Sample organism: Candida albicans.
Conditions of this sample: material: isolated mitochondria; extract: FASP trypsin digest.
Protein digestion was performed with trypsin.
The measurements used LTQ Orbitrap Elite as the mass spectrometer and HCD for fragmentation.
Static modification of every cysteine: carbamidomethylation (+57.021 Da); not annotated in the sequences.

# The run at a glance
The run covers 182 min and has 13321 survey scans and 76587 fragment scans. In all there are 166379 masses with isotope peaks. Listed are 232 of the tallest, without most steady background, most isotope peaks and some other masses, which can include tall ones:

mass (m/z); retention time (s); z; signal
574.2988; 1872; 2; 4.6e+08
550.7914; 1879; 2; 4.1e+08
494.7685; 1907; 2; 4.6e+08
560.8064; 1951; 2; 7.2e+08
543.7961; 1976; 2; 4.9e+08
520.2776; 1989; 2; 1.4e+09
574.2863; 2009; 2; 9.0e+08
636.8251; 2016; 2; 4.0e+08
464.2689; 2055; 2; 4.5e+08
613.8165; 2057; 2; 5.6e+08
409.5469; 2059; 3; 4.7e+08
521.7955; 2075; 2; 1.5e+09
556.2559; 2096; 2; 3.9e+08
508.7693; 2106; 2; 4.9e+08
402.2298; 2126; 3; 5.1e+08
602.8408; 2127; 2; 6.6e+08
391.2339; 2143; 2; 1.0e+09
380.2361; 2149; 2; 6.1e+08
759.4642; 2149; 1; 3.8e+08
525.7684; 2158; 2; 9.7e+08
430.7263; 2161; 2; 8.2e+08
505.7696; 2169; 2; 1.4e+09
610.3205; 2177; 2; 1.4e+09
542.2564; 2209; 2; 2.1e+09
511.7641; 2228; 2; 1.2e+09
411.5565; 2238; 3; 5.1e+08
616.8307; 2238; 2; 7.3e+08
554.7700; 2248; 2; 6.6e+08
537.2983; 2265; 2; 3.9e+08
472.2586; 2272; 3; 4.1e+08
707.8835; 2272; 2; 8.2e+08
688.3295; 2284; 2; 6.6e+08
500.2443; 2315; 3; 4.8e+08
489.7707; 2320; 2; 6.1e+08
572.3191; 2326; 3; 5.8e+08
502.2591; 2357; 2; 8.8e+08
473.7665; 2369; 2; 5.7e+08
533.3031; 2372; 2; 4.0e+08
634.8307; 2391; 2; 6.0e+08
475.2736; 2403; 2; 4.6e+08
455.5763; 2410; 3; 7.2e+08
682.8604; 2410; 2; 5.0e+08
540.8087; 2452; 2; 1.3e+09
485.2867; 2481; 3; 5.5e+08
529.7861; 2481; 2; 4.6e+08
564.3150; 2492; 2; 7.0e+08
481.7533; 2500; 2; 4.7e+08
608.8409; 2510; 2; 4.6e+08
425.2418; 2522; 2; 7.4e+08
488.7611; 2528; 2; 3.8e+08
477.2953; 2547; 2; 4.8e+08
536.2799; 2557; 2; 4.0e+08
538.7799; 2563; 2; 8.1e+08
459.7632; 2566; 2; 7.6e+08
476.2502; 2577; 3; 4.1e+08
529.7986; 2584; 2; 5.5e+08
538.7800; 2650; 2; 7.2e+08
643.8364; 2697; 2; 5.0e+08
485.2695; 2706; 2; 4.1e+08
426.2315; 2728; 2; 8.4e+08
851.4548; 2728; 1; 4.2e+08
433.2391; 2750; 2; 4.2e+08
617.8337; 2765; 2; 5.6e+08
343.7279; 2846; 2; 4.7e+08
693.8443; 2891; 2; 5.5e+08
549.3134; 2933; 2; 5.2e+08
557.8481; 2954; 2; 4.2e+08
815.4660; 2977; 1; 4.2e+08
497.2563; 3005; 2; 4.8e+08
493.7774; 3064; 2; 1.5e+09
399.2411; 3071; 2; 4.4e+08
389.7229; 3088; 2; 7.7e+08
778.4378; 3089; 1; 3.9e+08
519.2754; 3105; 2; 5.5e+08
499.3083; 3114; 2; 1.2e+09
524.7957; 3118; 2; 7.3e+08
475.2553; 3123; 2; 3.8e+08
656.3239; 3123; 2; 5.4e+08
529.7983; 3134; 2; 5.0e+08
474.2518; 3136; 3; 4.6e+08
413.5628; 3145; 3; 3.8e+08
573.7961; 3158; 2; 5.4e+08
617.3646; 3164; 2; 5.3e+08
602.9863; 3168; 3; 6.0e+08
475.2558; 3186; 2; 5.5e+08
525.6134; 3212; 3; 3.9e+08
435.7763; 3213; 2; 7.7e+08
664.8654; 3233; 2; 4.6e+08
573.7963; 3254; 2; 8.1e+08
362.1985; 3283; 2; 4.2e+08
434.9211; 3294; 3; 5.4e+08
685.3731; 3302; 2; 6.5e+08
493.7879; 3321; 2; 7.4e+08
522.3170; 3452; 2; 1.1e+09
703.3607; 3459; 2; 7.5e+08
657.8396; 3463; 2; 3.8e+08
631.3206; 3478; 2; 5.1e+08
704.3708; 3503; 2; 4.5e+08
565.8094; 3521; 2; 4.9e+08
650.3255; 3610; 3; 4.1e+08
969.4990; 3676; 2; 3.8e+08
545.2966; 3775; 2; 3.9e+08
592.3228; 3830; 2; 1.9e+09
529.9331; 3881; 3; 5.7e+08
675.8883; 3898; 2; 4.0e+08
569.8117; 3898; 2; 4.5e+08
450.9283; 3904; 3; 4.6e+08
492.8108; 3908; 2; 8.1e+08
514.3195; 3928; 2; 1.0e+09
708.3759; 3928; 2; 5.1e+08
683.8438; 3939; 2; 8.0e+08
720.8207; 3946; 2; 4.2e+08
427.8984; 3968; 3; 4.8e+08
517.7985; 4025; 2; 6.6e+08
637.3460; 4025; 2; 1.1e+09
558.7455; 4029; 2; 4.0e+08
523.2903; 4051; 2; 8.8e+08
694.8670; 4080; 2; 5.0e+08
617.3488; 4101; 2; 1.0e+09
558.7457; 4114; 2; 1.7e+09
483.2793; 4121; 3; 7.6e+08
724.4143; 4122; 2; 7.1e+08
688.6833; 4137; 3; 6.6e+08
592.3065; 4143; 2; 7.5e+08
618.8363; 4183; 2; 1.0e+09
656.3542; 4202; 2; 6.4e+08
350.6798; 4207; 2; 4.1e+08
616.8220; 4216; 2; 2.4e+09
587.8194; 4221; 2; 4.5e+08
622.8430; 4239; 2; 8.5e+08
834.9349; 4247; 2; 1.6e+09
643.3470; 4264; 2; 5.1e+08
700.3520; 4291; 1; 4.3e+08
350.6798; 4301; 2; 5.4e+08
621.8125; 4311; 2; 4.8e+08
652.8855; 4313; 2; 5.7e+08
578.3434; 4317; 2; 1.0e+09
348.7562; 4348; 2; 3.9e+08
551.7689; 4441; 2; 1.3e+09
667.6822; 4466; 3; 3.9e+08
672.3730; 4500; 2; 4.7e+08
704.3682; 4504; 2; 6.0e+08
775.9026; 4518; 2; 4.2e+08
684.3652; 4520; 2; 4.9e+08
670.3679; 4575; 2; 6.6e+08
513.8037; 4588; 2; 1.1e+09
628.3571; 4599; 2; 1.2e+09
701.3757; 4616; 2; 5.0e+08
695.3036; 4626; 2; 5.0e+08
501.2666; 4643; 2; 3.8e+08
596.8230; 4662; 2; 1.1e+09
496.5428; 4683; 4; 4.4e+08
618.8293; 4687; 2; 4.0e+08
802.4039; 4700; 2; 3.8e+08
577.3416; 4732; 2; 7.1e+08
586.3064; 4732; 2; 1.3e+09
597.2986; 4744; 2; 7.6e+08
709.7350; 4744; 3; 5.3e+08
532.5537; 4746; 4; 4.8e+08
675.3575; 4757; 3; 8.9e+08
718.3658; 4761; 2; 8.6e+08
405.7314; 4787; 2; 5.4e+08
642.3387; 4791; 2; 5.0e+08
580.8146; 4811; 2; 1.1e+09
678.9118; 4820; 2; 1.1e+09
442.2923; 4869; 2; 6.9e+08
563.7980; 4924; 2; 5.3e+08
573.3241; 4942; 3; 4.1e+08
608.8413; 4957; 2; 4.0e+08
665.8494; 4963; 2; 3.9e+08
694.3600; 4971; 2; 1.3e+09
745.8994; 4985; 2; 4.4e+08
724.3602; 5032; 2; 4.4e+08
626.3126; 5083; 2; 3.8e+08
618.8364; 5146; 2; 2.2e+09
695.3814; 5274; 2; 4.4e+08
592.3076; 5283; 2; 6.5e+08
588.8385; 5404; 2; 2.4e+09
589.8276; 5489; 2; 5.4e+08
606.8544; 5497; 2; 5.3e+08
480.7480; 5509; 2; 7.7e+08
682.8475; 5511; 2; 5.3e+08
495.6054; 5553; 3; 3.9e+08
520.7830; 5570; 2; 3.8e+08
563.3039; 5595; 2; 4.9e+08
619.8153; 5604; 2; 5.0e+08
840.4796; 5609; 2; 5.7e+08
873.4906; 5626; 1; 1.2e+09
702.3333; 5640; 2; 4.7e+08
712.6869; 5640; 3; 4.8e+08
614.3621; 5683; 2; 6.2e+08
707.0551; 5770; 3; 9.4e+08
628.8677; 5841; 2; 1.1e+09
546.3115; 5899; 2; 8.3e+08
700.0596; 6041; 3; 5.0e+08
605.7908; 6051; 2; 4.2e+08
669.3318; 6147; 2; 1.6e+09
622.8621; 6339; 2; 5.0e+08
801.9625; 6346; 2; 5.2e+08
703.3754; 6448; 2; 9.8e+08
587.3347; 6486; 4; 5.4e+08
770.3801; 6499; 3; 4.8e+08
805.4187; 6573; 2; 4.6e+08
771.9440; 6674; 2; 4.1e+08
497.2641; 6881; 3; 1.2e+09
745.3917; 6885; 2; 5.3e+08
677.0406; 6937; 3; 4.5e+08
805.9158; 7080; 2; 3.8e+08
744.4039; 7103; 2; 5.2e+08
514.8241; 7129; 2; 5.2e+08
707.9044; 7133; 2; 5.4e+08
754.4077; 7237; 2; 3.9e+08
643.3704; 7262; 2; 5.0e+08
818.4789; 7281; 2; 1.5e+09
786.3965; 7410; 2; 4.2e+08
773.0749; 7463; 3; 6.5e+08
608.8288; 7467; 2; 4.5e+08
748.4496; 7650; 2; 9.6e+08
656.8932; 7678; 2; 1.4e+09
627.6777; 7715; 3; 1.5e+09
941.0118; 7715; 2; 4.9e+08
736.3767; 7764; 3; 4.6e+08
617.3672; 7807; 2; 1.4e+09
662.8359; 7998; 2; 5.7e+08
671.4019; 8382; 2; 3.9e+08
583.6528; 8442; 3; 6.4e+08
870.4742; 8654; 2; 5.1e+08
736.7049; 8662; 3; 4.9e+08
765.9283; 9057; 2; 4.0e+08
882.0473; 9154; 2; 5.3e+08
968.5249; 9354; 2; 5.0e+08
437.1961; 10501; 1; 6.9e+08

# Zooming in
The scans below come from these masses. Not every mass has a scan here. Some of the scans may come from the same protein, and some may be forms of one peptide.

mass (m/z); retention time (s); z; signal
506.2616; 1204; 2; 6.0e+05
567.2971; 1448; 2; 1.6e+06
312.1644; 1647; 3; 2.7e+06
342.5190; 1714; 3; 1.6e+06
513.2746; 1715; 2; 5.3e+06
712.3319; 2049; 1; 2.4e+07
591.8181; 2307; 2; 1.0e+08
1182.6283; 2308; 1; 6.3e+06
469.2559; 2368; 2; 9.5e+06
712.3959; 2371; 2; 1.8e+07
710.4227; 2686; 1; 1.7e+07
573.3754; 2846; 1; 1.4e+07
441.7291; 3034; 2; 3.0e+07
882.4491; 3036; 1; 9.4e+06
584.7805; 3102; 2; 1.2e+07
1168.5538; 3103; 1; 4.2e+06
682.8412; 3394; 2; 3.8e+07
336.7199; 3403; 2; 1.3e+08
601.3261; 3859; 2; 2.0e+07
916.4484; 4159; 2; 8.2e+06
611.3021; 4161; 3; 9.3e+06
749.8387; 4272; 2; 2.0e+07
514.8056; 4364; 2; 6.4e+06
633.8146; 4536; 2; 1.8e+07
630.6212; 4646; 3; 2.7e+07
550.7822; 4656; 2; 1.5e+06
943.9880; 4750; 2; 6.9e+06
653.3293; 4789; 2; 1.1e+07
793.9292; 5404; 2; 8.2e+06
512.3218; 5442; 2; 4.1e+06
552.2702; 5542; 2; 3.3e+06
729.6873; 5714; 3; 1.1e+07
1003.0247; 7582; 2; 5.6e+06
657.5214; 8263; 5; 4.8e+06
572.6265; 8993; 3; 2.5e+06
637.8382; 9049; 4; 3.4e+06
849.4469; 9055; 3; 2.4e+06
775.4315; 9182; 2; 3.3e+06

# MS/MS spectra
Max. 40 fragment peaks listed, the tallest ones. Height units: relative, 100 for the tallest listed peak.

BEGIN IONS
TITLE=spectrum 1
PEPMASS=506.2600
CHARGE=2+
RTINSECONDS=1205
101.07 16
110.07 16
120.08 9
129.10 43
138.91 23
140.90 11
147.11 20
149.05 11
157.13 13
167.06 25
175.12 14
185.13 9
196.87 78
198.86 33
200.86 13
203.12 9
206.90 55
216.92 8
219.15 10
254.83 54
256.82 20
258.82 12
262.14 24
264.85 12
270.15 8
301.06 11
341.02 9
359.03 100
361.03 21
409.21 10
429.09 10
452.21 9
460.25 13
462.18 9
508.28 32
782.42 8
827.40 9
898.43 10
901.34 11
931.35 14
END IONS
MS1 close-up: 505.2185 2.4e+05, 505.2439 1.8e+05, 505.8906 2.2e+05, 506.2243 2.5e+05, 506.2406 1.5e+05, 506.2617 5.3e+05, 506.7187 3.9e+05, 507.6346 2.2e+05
ID: IASNTQYSK (confidence 0.50)
Source protein: Uncharacterized protein (CAALFM_C101620CA, A0A1D8PCJ0), if the peptide is right
Fragment assignments: 101.07 -> Q immonium; 129.10 -> y1-18; 147.11 -> y1; 157.13 -> a2; 185.13 -> b2; 827.40 -> y7; 898.43 -> y8

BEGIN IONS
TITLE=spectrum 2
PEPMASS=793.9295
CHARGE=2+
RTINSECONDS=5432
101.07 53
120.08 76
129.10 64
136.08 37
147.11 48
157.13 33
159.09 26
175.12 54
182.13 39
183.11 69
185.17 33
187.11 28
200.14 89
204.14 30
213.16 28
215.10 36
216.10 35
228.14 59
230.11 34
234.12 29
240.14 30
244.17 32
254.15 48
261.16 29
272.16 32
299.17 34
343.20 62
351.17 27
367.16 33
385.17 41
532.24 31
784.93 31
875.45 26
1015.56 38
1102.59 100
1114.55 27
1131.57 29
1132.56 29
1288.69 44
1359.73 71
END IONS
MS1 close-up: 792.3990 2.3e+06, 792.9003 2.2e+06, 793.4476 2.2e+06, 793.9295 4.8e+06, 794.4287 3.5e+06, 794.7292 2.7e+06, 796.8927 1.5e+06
ID: LSAAIQQAATEVAEGK (confidence 0.90)
Source protein: fumarate hydratase (FOB64_001628, A0A8H6C4P0)
Fragment assignments: 101.07 -> Q immonium; 129.10 -> y1-18; 147.11 -> y1; 183.11 -> b2-18; 187.11 -> y2-17; 204.14 -> y2; 230.11 -> int(SAA); 244.17 -> a3; 254.15 -> b3-18; 272.16 -> b3; 343.20 -> b4; 784.93 -> precursor-18^2; 875.45 -> y9; 1114.55 -> y11-17; 1131.57 -> y11

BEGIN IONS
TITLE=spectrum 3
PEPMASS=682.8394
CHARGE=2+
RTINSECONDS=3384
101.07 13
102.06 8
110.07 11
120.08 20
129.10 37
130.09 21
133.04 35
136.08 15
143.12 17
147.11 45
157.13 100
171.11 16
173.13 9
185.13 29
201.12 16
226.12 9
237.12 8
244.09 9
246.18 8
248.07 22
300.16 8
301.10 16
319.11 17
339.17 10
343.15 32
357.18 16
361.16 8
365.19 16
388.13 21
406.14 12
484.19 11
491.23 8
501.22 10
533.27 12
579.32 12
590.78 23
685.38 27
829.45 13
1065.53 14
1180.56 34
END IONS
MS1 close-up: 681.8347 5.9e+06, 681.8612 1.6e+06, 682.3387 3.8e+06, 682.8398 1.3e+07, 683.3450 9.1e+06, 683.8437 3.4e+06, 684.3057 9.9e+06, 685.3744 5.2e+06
ID: VAENENELVSMK with an M+2 precursor (confidence 0.50)
Source protein: Mlp1p (MLP1, A0A1D8PL86), if the peptide is right
Fragment assignments: 102.06 -> E immonium; 129.10 -> y1-18; 130.09 -> y1-17; 143.12 -> a2; 147.11 -> y1; 171.11 -> b2; 300.16 -> b3; 365.19 -> y3

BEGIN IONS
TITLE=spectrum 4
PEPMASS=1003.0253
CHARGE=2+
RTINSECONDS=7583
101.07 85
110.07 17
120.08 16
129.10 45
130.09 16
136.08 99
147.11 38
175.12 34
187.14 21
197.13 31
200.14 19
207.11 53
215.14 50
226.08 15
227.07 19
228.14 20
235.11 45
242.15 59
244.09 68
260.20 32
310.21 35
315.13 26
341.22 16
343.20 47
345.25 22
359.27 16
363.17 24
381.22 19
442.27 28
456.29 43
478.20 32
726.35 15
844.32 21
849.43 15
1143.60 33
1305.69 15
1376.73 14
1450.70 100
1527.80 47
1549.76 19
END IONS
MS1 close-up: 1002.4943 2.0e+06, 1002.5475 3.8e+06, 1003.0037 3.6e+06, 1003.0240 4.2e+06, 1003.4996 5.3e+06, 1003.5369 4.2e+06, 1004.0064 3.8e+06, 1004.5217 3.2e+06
ID: ITLQVPNQEEMDLLYAK (confidence 0.90)
Source protein: peptidyl-tRNA hydrolase (CAALFM_CR01570WA, Q5A9C1)
Fragment assignments: 101.07 -> Q immonium; 129.10 -> y1-18; 130.09 -> y1-17; 136.08 -> Y immonium; 147.11 -> y1; 187.14 -> a2; 197.13 -> b2-18; 200.14 -> y2-18; 215.14 -> b2; 310.21 -> b3-18; 341.22 -> int(LQV); 343.20 -> int(TLQ); 381.22 -> y3; 442.27 -> int(TLQV); 456.29 -> b4; 1450.70 -> y12; 1549.76 -> y13

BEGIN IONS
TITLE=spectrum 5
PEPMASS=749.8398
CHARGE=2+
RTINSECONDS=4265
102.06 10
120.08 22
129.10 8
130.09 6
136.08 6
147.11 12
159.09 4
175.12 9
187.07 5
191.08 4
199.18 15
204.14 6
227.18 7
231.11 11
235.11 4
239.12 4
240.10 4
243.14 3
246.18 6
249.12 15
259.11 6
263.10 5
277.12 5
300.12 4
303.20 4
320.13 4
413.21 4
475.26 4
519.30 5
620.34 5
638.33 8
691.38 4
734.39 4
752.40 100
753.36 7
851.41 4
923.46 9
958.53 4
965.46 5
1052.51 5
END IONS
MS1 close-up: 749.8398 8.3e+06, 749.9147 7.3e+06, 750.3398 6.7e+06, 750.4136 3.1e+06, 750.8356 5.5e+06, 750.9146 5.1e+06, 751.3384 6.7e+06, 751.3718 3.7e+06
ID: EFEQNCATSWVK (confidence 0.99)
Source protein: Cytochrome c oxidase assembly factor 6 (CAALFM_CR10280WA, A0A1D8PU62)
Fragment assignments: 102.06 -> a1; 120.08 -> F immonium; 129.10 -> y1-18; 130.09 -> y1-17; 147.11 -> y1; 159.09 -> W immonium; 246.18 -> y2; 249.12 -> a2; 259.11 -> b2-18; 277.12 -> b2; 519.30 -> y4; 620.34 -> y5; 691.38 -> y6; 851.41 -> y7; 965.46 -> y8

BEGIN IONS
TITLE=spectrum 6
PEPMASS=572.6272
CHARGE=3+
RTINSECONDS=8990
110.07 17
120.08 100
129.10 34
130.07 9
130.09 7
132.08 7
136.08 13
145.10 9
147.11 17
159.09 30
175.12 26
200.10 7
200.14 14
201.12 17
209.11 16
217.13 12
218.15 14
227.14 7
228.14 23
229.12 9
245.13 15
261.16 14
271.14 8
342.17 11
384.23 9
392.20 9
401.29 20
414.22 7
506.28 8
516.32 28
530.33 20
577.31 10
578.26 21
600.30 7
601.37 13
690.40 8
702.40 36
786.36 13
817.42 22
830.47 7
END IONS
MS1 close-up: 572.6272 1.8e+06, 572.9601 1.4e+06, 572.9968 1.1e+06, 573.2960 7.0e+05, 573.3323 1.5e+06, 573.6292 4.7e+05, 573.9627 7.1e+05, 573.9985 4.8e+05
ID: AHPFFADIDWDLLR (confidence 0.99)
Source protein: Serine/threonine-protein kinase SCH9 (SCH9, Q5AHG6)
Fragment assignments: 110.07 -> H immonium; 120.08 -> F immonium; 159.09 -> W immonium; 175.12 -> y1; 201.12 -> int(DI-28); 209.11 -> b2; 217.13 -> int(PF-28); 229.12 -> int(DI); 245.13 -> int(PF); 392.20 -> int(PFF); 401.29 -> y3; 516.32 -> y4; 600.30 -> b5; 702.40 -> y5; 786.36 -> b7; 817.42 -> y6
Probable second peptide in the scan: GVINIVSGFGATAGAAIAK/3 at m/z 572.99, with 147.11 -> y1; 218.15 -> y2; 384.23 -> b4; 530.33 -> y6; 601.37 -> y7; 830.47 -> y10

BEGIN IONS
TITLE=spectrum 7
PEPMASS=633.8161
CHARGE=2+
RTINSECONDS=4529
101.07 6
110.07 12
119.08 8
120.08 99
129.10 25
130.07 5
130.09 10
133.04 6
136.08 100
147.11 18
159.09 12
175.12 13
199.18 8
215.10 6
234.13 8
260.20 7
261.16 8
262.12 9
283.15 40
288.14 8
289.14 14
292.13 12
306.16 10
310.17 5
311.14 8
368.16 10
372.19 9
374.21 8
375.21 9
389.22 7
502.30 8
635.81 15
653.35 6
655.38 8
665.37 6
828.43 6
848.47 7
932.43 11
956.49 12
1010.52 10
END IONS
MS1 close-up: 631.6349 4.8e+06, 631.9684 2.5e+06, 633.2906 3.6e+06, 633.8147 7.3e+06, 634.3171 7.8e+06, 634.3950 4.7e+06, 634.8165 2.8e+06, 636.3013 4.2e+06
ID: FYGAYYLQNK (confidence 0.99)
Source protein: Ergosterol biosynthetic protein 28 (ERG28, Q5AD51)
Fragment assignments: 101.07 -> Q immonium; 120.08 -> F immonium; 129.10 -> y1-18; 130.09 -> y1-17; 136.08 -> Y immonium; 147.11 -> y1; 261.16 -> y2; 283.15 -> a2; 292.13 -> int(YGA); 311.14 -> b2; 368.16 -> b3; 372.19 -> y3-17; 389.22 -> y3; 502.30 -> y4; 665.37 -> y5; 828.43 -> y6; 956.49 -> y8

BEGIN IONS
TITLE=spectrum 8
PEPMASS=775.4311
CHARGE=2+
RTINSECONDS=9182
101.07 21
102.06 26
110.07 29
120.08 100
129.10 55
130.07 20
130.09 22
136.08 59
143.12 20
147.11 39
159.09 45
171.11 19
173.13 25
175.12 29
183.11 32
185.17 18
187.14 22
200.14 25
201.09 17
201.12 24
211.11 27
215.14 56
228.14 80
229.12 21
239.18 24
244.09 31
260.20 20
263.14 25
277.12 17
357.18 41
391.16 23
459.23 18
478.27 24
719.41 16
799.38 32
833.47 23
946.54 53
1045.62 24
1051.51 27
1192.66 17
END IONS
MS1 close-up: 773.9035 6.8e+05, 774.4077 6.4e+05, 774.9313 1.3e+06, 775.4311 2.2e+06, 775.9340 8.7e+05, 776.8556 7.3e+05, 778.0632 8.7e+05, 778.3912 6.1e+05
ID: LNEFVLNLQSMLK with an M+1 precursor (confidence 0.99)
Source protein: Mlp1p (MLP1, A0A1D8PL86)
Fragment assignments: 101.07 -> Q immonium; 102.06 -> E immonium; 120.08 -> F immonium; 129.10 -> y1-18; 130.09 -> y1-17; 147.11 -> y1; 200.14 -> a2; 211.11 -> b2-17; 228.14 -> b2; 244.09 -> int(NE); 260.20 -> y2; 277.12 -> int(EF); 357.18 -> b3; 391.16 -> int(NEF); 478.27 -> y4; 719.41 -> y6; 833.47 -> y7; 946.54 -> y8; 1045.62 -> y9

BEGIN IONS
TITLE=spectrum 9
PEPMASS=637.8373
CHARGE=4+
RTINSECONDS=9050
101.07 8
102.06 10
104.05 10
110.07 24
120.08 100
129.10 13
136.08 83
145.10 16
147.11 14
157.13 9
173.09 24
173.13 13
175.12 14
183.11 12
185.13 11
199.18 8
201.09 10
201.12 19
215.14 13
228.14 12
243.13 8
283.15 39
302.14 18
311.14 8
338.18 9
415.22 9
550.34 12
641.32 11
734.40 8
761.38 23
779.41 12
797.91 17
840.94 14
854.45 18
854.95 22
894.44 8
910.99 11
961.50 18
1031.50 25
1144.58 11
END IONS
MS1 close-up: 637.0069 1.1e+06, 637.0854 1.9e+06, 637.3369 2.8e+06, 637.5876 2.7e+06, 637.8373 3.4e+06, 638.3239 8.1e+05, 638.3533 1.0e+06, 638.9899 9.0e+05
ID: FYTAELILALEHLHDNDIVYR with an M+3 precursor (confidence 0.99)
Source protein: Serine/threonine-protein kinase SCH9 (SCH9, Q5AHG6)
Fragment assignments: 102.06 -> E immonium; 110.07 -> H immonium; 120.08 -> F immonium; 136.08 -> Y immonium; 145.10 -> int(TA-28); 157.13 -> int(LA-28); 173.09 -> int(TA); 175.12 -> y1; 185.13 -> int(LA); 201.09 -> int(AE); 215.14 -> int(EL-28); 243.13 -> int(EL); 283.15 -> a2; 302.14 -> int(TAE); 311.14 -> b2; 338.18 -> y2; 415.22 -> int(TAEL); 550.34 -> y4; 641.32 -> y10^2; 779.41 -> y6; 797.91 -> y13^2; 854.45 -> y14^2; 854.95 -> y14^2 13C; 894.44 -> y7; 910.99 -> y15^2; 1031.50 -> y8; 1144.58 -> y9

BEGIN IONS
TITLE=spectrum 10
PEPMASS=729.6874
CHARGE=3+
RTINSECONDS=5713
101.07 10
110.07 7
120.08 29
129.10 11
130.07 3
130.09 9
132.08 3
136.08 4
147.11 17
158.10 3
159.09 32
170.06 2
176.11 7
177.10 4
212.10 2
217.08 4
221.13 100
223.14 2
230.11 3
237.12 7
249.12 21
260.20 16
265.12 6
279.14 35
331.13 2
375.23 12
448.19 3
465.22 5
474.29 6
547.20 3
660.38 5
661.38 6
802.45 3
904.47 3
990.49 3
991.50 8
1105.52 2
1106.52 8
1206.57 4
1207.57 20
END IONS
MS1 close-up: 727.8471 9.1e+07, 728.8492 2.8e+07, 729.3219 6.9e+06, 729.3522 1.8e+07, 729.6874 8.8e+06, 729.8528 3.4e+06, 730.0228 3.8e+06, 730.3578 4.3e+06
ID: not identified

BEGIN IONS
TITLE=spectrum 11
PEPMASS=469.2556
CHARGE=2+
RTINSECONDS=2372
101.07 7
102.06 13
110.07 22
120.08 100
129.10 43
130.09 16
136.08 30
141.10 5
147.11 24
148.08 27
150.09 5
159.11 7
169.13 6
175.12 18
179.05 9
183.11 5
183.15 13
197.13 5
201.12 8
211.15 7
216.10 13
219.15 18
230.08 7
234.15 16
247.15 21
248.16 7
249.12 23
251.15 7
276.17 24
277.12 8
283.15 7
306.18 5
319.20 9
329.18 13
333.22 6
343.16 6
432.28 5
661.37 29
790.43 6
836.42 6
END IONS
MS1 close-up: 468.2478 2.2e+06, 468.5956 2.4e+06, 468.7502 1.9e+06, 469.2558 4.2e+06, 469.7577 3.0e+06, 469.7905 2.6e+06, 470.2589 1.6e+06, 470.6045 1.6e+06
ID: FESQLVSK (confidence 0.98)
Source protein: Mlp1p (MLP1, A0A1D8PL86)
Fragment assignments: 101.07 -> Q immonium; 102.06 -> E immonium; 120.08 -> F immonium; 129.10 -> y1-18; 130.09 -> y1-17; 147.11 -> y1; 234.15 -> y2; 249.12 -> a2; 277.12 -> b2; 329.18 -> int(SQL); 333.22 -> y3; 790.43 -> y7

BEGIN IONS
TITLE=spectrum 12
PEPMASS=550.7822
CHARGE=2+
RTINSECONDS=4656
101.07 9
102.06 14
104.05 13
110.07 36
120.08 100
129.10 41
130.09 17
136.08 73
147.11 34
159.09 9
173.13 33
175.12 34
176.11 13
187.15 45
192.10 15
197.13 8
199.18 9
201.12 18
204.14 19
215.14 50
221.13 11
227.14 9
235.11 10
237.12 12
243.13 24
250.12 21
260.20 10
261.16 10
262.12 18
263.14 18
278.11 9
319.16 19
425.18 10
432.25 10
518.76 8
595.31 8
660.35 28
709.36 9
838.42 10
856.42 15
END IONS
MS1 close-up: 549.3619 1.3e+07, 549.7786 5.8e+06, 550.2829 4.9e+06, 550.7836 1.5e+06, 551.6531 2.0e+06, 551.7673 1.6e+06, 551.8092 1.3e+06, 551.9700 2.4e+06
ID: IEFNYIDGK with an M+2 precursor (confidence 0.99)
Source protein: Ceramide-binding protein SVF1 (SVF1, Q5ABA2)
Fragment assignments: 102.06 -> E immonium; 120.08 -> F immonium; 129.10 -> y1-18; 130.09 -> y1-17; 136.08 -> Y immonium; 147.11 -> y1; 204.14 -> y2; 215.14 -> a2; 243.13 -> b2; 250.12 -> int(NY-28); 262.12 -> int(FN); 278.11 -> int(NY); 319.16 -> y3; 425.18 -> int(FNY); 432.25 -> y4; 595.31 -> y5; 709.36 -> y6; 838.42 -> y7-18; 856.42 -> y7

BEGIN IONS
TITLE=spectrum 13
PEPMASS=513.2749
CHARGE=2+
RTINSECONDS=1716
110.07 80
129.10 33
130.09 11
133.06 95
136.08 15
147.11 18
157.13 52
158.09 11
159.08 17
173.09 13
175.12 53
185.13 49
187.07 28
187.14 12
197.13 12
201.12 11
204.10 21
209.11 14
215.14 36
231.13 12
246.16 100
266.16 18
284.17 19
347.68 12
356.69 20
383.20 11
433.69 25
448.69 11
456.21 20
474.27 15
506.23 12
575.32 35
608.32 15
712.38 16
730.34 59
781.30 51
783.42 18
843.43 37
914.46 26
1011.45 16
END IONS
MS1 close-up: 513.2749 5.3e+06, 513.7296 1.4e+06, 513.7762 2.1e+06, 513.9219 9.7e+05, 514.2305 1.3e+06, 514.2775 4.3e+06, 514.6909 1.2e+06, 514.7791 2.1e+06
ID: EIAHTIGER (confidence 0.95)
Source protein: Serine/threonine-protein kinase SCH9 (SCH9, Q5AHG6)
Fragment assignments: 110.07 -> H immonium; 158.09 -> y1-17; 175.12 -> y1; 215.14 -> a2; 347.68 -> y6-18^2; 356.69 -> y6^2; 383.20 -> y7-18^2; 474.27 -> y4; 575.32 -> y5; 712.38 -> y6; 783.42 -> y7

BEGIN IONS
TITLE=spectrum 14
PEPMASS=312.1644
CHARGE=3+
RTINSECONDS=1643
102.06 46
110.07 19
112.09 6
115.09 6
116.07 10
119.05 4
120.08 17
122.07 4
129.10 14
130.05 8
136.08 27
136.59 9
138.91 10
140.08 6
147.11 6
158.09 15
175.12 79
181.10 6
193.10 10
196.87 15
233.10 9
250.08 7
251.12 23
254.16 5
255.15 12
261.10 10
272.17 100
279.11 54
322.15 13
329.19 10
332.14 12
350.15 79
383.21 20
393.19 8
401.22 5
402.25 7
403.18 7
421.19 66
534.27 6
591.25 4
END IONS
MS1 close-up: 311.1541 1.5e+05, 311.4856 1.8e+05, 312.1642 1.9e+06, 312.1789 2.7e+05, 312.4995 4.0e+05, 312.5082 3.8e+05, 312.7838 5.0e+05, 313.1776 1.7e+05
ID: NGGRMMIR (confidence 0.35)
Source protein: Dynein heavy chain, cytoplasmic (DYN1, A0A1D8PK53), if the peptide is right
Fragment assignments: 112.09 -> R-17 immonium; 158.09 -> y1-17; 175.12 -> y1; 193.10 -> b4^2

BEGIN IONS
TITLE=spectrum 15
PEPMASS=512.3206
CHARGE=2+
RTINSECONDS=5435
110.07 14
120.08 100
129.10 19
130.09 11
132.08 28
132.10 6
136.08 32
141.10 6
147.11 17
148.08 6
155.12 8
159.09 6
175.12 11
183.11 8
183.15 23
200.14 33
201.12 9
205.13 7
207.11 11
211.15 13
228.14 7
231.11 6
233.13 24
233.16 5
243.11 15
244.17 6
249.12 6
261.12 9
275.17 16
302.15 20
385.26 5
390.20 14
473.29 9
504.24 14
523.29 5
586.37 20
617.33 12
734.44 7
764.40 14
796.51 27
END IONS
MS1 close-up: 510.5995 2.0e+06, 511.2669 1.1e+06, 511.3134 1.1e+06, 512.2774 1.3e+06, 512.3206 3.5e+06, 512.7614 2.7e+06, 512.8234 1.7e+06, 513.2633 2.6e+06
ID: NIPIIGIGAR (confidence 0.90)
Source protein: Uncharacterized protein (CAALFM_C101620CA, A0A1D8PCJ0)
Fragment assignments: 175.12 -> y1; 200.14 -> a2; 228.14 -> b2; 473.29 -> y5; 586.37 -> y6; 796.51 -> y8

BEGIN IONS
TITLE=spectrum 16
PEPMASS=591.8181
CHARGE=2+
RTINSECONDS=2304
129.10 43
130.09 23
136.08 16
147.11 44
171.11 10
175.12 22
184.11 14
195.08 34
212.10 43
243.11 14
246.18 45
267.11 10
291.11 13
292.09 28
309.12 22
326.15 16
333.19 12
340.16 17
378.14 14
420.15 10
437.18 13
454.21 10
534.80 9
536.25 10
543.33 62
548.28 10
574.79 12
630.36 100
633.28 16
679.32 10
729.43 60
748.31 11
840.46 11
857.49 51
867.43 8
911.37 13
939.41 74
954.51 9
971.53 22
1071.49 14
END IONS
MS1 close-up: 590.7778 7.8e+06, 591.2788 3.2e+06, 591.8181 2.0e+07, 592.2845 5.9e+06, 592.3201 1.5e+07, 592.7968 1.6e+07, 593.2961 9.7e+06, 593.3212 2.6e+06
ID: NPNQVSPLSAR (confidence 0.99)
Source protein: Ergosterol biosynthetic protein 28 (ERG28, Q5AD51)
Fragment assignments: 175.12 -> y1; 184.11 -> a2; 195.08 -> b2-17; 212.10 -> b2; 243.11 -> int(NQ); 309.12 -> b3-17; 326.15 -> b3; 333.19 -> y3; 340.16 -> int(PNQ); 437.18 -> b4-17; 454.21 -> b4; 534.80 -> y10^2; 536.25 -> b5-17; 543.33 -> y5; 630.36 -> y6; 729.43 -> y7; 840.46 -> y8-17; 857.49 -> y8; 954.51 -> y9-17; 971.53 -> y9

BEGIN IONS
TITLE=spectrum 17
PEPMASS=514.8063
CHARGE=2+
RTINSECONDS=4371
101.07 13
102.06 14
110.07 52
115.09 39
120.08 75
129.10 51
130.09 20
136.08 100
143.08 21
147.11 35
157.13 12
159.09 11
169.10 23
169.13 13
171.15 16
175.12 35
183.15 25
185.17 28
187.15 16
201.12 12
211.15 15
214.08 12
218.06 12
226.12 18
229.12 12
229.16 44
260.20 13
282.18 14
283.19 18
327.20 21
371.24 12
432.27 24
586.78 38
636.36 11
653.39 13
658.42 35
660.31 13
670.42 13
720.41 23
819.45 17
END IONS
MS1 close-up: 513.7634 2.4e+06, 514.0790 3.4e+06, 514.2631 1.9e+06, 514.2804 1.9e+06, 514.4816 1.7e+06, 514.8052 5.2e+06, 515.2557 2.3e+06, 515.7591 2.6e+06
ID: AALDPSLTLK (confidence 0.90)
Source protein: Uncharacterized protein (CAALFM_C101620CA, A0A1D8PCJ0)
Fragment assignments: 115.09 -> a2; 129.10 -> y1-18; 130.09 -> y1-17; 143.08 -> b2; 147.11 -> y1; 260.20 -> y2; 658.42 -> y6

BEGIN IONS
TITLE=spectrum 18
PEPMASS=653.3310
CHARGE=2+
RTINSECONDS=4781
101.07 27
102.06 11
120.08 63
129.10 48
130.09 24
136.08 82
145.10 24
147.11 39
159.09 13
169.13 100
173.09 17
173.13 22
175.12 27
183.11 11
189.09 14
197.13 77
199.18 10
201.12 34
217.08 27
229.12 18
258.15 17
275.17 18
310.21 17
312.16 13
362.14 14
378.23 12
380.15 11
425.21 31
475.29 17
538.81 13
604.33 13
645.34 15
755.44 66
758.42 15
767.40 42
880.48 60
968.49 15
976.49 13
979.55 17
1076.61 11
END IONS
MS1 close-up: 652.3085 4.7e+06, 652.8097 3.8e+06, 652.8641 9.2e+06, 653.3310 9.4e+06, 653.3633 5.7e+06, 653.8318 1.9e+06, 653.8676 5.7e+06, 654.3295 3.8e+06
ID: TDLVMLNGEWK (confidence 0.65)
Source protein: Dynein heavy chain, cytoplasmic (DYN1, A0A1D8PK53), if the peptide is right
Fragment assignments: 102.06 -> E immonium; 129.10 -> y1-18; 130.09 -> y1-17; 147.11 -> y1; 159.09 -> W immonium; 189.09 -> a2; 217.08 -> b2; 312.16 -> b3-18; 976.49 -> y8

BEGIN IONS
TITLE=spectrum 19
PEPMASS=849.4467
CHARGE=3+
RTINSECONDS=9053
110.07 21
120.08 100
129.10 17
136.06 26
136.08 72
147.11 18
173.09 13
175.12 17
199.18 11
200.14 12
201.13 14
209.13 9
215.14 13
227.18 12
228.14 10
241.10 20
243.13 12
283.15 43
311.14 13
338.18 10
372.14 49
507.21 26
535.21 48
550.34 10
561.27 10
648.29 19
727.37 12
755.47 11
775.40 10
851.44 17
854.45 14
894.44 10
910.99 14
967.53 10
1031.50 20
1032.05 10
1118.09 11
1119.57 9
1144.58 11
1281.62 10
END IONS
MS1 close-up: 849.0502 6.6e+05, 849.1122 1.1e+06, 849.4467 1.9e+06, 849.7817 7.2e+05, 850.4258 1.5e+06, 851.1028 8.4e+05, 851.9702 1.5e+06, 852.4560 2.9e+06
ID: FYTAELILALEHLHDNDIVYR with an M+1 precursor (confidence 0.99)
Source protein: Serine/threonine-protein kinase SCH9 (SCH9, Q5AHG6)
Fragment assignments: 110.07 -> H immonium; 120.08 -> F immonium; 136.08 -> Y immonium; 173.09 -> int(TA); 175.12 -> y1; 199.18 -> int(LI-28); 215.14 -> int(EL-28); 227.18 -> int(LI); 243.13 -> int(EL); 283.15 -> a2; 311.14 -> b2; 338.18 -> y2; 550.34 -> y4; 854.45 -> y14^2; 894.44 -> y7; 910.99 -> y15^2; 967.53 -> y16^2; 1031.50 -> y8; 1032.05 -> y17^2; 1118.09 -> y19^2; 1144.58 -> y9; 1281.62 -> y10

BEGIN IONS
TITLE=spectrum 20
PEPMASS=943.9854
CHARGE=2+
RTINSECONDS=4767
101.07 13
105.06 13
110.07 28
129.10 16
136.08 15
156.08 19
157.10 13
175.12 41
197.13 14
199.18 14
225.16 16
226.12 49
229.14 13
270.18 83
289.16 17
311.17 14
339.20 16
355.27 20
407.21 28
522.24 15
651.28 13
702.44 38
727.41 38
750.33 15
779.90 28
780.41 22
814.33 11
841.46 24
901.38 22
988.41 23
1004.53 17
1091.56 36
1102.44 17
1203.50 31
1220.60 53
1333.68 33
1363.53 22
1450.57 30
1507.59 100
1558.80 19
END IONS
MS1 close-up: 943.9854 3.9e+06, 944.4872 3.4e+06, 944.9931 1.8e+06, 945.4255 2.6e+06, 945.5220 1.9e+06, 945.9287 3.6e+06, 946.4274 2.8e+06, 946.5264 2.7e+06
ID: ITNPQLESYNPELVNR (confidence 0.99)
Source protein: peptidyl-tRNA hydrolase (CAALFM_CR01570WA, Q5A9C1)
Fragment assignments: 101.07 -> Q immonium; 136.08 -> Y immonium; 175.12 -> y1; 197.13 -> b2-18; 289.16 -> y2; 311.17 -> b3-18; 339.20 -> int(PQL); 727.41 -> y6; 779.90 -> y13^2; 841.46 -> y7; 1004.53 -> y8; 1091.56 -> y9; 1220.60 -> y10; 1333.68 -> y11; 1558.80 -> y13

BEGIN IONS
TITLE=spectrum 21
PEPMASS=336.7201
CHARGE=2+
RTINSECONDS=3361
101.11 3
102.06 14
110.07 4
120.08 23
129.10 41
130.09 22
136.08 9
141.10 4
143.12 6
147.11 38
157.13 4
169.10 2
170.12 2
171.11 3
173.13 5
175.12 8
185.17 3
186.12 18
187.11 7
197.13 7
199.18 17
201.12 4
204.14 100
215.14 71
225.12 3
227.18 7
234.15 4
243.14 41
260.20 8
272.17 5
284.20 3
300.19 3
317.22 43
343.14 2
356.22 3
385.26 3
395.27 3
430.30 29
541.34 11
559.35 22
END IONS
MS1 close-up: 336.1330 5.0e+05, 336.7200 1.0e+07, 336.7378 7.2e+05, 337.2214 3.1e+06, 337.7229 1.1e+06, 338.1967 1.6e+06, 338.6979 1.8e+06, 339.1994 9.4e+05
ID: LAVSLGL (confidence 0.25); alternatively IAVSIGI (confidence 0.25)
The I/L forms fit the peaks equally well.
Source protein: Dynein heavy chain, cytoplasmic (DYN1, A0A1D8PK53), if the peptide is right
Fragment assignments under the best match: 157.13 -> a2; 171.11 -> y2-18; 284.20 -> b3; 541.34 -> b6; 559.35 -> y6

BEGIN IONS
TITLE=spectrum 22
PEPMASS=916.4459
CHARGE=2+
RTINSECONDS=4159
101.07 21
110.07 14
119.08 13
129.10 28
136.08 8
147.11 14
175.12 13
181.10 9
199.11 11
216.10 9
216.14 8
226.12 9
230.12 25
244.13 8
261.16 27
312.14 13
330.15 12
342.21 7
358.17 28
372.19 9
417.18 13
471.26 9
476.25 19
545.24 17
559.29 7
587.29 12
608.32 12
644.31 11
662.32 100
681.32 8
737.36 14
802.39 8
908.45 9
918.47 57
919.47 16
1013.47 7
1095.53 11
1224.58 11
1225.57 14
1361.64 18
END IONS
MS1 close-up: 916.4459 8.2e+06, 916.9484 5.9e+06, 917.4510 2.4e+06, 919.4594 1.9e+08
ID: TQQLHEFEETLSQNK (confidence 0.99)
Source protein: Mlp1p (MLP1, A0A1D8PL86)
Fragment assignments: 101.07 -> Q immonium; 110.07 -> H immonium; 129.10 -> y1-18; 147.11 -> y1; 230.12 -> b2; 244.13 -> y2-17; 261.16 -> y2; 358.17 -> b3; 372.19 -> y3-17; 471.26 -> b4; 476.25 -> y4; 608.32 -> b5; 681.32 -> y11^2; 737.36 -> b6; 1013.47 -> b8; 1095.53 -> y9; 1224.58 -> y10; 1361.64 -> y11

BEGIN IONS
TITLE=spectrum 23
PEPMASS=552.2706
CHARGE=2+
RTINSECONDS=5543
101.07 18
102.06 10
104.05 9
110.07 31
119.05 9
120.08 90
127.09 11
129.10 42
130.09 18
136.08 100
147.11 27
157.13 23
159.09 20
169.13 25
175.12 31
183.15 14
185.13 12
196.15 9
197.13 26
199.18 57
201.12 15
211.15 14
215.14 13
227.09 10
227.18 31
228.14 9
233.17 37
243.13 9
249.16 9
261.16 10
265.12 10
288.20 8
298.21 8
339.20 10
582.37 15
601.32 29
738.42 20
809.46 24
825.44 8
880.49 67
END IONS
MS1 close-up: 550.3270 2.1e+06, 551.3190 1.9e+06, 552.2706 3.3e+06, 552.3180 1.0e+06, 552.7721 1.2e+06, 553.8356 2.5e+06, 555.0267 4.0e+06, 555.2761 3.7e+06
ID: no peptide assigned

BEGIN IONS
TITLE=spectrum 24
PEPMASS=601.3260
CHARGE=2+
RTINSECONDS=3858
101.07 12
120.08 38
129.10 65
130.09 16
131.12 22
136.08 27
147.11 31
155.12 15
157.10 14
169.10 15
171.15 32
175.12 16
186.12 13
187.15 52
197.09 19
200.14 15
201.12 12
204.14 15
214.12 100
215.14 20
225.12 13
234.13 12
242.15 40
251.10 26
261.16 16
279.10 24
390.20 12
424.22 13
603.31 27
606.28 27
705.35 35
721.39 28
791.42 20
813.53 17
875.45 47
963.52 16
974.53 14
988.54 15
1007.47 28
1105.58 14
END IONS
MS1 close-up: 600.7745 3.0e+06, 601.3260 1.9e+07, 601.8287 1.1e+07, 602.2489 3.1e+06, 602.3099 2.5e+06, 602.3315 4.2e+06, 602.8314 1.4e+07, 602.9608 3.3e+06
ID: VNIGIVTDNEK (confidence 0.99)
Source protein: Ceramide-binding protein SVF1 (SVF1, Q5ABA2)
Fragment assignments: 129.10 -> y1-18; 130.09 -> y1-17; 147.11 -> y1; 186.12 -> a2; 197.09 -> b2-17; 214.12 -> b2; 390.20 -> y3; 606.28 -> y5; 705.35 -> y6; 875.45 -> y8; 988.54 -> y9

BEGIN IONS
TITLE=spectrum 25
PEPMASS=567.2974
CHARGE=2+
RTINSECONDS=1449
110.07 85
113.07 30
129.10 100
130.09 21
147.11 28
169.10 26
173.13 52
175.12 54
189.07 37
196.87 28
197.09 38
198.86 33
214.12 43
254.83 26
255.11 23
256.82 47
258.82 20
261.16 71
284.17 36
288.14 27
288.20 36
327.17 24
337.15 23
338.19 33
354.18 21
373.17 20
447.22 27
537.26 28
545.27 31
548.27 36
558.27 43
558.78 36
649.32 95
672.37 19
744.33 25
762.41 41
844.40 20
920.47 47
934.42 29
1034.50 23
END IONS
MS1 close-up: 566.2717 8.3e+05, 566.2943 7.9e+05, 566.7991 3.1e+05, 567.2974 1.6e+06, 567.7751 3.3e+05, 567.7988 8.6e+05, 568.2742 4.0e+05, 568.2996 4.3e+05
ID: VNGTITTADNK (confidence 0.99)
Source protein: Ceramide-binding protein SVF1 (SVF1, Q5ABA2)
Fragment assignments: 129.10 -> y1-18; 130.09 -> y1-17; 147.11 -> y1; 197.09 -> b2-17; 214.12 -> b2; 261.16 -> y2; 354.18 -> b4-18; 447.22 -> y4; 548.27 -> y5; 649.32 -> y6; 762.41 -> y7; 920.47 -> y9

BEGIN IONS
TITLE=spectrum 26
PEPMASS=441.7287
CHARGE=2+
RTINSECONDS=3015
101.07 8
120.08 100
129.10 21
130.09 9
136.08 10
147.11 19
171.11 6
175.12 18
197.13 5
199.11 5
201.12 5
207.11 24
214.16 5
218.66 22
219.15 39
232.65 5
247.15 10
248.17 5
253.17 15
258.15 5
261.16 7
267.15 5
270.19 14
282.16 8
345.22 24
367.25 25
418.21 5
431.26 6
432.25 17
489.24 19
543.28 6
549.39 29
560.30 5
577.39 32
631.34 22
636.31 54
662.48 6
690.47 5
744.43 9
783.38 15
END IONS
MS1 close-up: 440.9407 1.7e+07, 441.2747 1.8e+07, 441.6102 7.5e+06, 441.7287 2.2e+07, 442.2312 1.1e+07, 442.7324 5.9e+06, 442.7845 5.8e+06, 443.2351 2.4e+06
ID: VFFANER (confidence 0.99)
Source protein: DUF202 domain-containing protein (CAALFM_C300170CA, Q5A7L0)
Fragment assignments: 120.08 -> F immonium; 175.12 -> y1; 219.15 -> a2; 247.15 -> b2; 418.21 -> y3; 489.24 -> y4; 636.31 -> y5; 783.38 -> y6
Probable second peptide in the scan: IRPPIIAQSPTK/3 at m/z 440.94, with 147.11 -> y1; 270.19 -> b2; 345.22 -> y3; 367.25 -> b3; 432.25 -> y4; 560.30 -> y5; 577.39 -> b5; 631.34 -> y6; 690.47 -> b6; 744.43 -> y7

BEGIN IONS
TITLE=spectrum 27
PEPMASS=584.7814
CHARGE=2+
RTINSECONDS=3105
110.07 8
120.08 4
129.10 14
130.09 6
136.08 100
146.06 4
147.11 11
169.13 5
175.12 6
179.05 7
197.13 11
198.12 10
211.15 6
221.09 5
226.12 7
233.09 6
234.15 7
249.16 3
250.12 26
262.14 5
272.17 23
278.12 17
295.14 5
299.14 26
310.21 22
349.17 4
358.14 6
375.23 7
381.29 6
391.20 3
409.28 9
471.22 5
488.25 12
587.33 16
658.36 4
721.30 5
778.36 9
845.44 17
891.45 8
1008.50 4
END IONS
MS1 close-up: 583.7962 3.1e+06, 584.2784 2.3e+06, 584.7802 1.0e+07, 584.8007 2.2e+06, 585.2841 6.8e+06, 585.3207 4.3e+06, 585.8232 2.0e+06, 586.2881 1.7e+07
ID: NYIDNSLDSK (confidence 0.99)
Source protein: Cytochrome c oxidase assembly factor 6 (CAALFM_CR10280WA, A0A1D8PU62)
Fragment assignments: 129.10 -> y1-18; 130.09 -> y1-17; 136.08 -> Y immonium; 147.11 -> y1; 234.15 -> y2; 250.12 -> a2; 278.12 -> b2; 349.17 -> y3; 391.20 -> b3; 778.36 -> y7; 891.45 -> y8

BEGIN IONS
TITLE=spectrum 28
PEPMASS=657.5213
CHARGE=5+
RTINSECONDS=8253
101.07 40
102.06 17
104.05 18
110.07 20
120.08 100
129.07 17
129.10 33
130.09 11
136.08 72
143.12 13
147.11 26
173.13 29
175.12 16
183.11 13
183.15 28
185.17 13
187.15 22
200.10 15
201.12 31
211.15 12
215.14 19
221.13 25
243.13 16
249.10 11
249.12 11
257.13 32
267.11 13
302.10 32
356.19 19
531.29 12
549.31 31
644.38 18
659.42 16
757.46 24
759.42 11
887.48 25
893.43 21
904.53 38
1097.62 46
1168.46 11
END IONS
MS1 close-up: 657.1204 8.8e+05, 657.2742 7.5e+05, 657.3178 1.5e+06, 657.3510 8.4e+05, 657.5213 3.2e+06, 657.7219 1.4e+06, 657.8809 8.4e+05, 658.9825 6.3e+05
ID: no peptide assigned

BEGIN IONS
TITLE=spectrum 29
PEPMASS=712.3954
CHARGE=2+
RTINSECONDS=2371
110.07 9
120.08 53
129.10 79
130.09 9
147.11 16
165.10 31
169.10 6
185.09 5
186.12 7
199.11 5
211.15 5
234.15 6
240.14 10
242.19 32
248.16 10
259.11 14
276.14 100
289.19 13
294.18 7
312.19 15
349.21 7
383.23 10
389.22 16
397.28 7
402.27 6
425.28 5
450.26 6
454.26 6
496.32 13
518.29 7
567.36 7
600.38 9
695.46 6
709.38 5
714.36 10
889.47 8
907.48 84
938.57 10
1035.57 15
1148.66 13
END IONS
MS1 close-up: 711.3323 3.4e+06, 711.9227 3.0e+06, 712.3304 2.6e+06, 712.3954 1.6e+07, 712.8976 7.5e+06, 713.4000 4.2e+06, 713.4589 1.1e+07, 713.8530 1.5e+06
ID: FQLKPTSATTTTK (confidence 0.99)
Source protein: peptidyl-tRNA hydrolase (CAALFM_CR01570WA, Q5A9C1)
Fragment assignments: 120.08 -> F immonium; 129.10 -> y1-18; 130.09 -> y1-17; 147.11 -> y1; 199.11 -> int(PT); 242.19 -> int(LK); 248.16 -> y2; 259.11 -> b2-17; 276.14 -> b2; 349.21 -> y3; 389.22 -> b3; 450.26 -> y4; 518.29 -> y10^2; 709.38 -> y7; 889.47 -> y9-18; 907.48 -> y9; 1035.57 -> y10; 1148.66 -> y11

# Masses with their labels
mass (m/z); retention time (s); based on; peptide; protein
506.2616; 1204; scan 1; IASNTQYSK (only a guess); Uncharacterized protein (A0A1D8PCJ0), if the peptide is right
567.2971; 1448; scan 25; VNGTITTADNK; SVF1
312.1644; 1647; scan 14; NGGRMMIR (only a guess); DYN1, if the peptide is right
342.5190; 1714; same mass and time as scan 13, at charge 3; EIAHTIGER; SCH9
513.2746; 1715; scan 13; EIAHTIGER; SCH9
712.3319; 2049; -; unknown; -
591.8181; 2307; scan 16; NPNQVSPLSAR; ERG28
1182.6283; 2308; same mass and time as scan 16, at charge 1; NPNQVSPLSAR; ERG28
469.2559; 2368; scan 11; FESQLVSK; MLP1
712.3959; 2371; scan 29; FQLKPTSATTTTK; peptidyl-tRNA hydrolase (Q5A9C1)
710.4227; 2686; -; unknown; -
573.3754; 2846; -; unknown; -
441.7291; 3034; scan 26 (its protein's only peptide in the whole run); VFFANER; DUF202 domain-containing protein (Q5A7L0) (rests on one peptide)
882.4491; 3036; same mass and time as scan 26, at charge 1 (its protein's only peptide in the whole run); VFFANER; DUF202 domain-containing protein (Q5A7L0) (rests on one peptide)
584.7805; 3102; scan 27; NYIDNSLDSK; Cytochrome c oxidase assembly factor 6 (A0A1D8PU62)
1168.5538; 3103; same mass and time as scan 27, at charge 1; NYIDNSLDSK; Cytochrome c oxidase assembly factor 6 (A0A1D8PU62)
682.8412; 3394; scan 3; VAENENELVSMK with an M+2 precursor (uncertain); MLP1, if the peptide is right
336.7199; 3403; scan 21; LAVSLGL (only a guess); DYN1, if the peptide is right
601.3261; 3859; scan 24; VNIGIVTDNEK; SVF1
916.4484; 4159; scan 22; TQQLHEFEETLSQNK; MLP1
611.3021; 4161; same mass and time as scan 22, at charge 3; TQQLHEFEETLSQNK; MLP1
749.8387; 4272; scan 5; EFEQNCATSWVK; Cytochrome c oxidase assembly factor 6 (A0A1D8PU62)
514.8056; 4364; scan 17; AALDPSLTLK; Uncharacterized protein (A0A1D8PCJ0)
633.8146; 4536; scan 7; FYGAYYLQNK; ERG28
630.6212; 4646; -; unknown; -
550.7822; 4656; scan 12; IEFNYIDGK with an M+2 precursor; SVF1
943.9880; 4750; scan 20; ITNPQLESYNPELVNR; peptidyl-tRNA hydrolase (Q5A9C1)
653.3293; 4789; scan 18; TDLVMLNGEWK (uncertain); DYN1, if the peptide is right
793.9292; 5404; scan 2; LSAAIQQAATEVAEGK; fumarate hydratase (A0A8H6C4P0)
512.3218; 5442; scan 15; NIPIIGIGAR; Uncharacterized protein (A0A1D8PCJ0)
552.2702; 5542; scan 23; unknown; -
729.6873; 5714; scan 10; unknown; -
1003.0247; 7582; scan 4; ITLQVPNQEEMDLLYAK; peptidyl-tRNA hydrolase (Q5A9C1)
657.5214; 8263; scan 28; unknown; -
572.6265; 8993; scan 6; AHPFFADIDWDLLR; SCH9
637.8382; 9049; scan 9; FYTAELILALEHLHDNDIVYR with an M+3 precursor; SCH9
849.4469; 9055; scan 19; FYTAELILALEHLHDNDIVYR with an M+1 precursor; SCH9
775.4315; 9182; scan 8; LNEFVLNLQSMLK with an M+1 precursor; MLP1

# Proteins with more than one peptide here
- Scans 4, 20 and 29: 3 peptides of peptidyl-tRNA hydrolase (CAALFM_CR01570WA, Q5A9C1). These scans cover residues 35-47, 110-125 and 135-151 of its 198 residues.
- Scans 5 and 27: 2 peptides of Cytochrome c oxidase assembly factor 6 (CAALFM_CR10280WA, A0A1D8PU62). These scans cover residues 37-46 and 61-72 of its 108 residues.
- Scans 6, 9, 13 and 19: 3 peptides of Serine/threonine-protein kinase SCH9 (SCH9, Q5AHG6). These scans cover residues 433-441, 497-517 and 649-662 of its 787 residues.
- Scans 7 and 16: 2 peptides of Ergosterol biosynthetic protein 28 (ERG28, Q5AD51). These scans cover residues 49-59 and 73-82 of its 138 residues.
- Scans 8, 11 and 22: 3 peptides of Mlp1p (MLP1, A0A1D8PL86). These scans cover residues 871-893 and 927-939 of its 1832 residues. Scan 3 may belong here too.
- Scans 12, 24 and 25: 3 peptides of Ceramide-binding protein SVF1 (SVF1, Q5ABA2). These scans cover residues 192-202, 257-267 and 296-304 of its 382 residues.
- Scans 15 and 17: 2 peptides of Uncharacterized protein (CAALFM_C101620CA, A0A1D8PCJ0). These scans cover residues 247-256 and 280-289 of its 332 residues. Scan 1 may belong here too.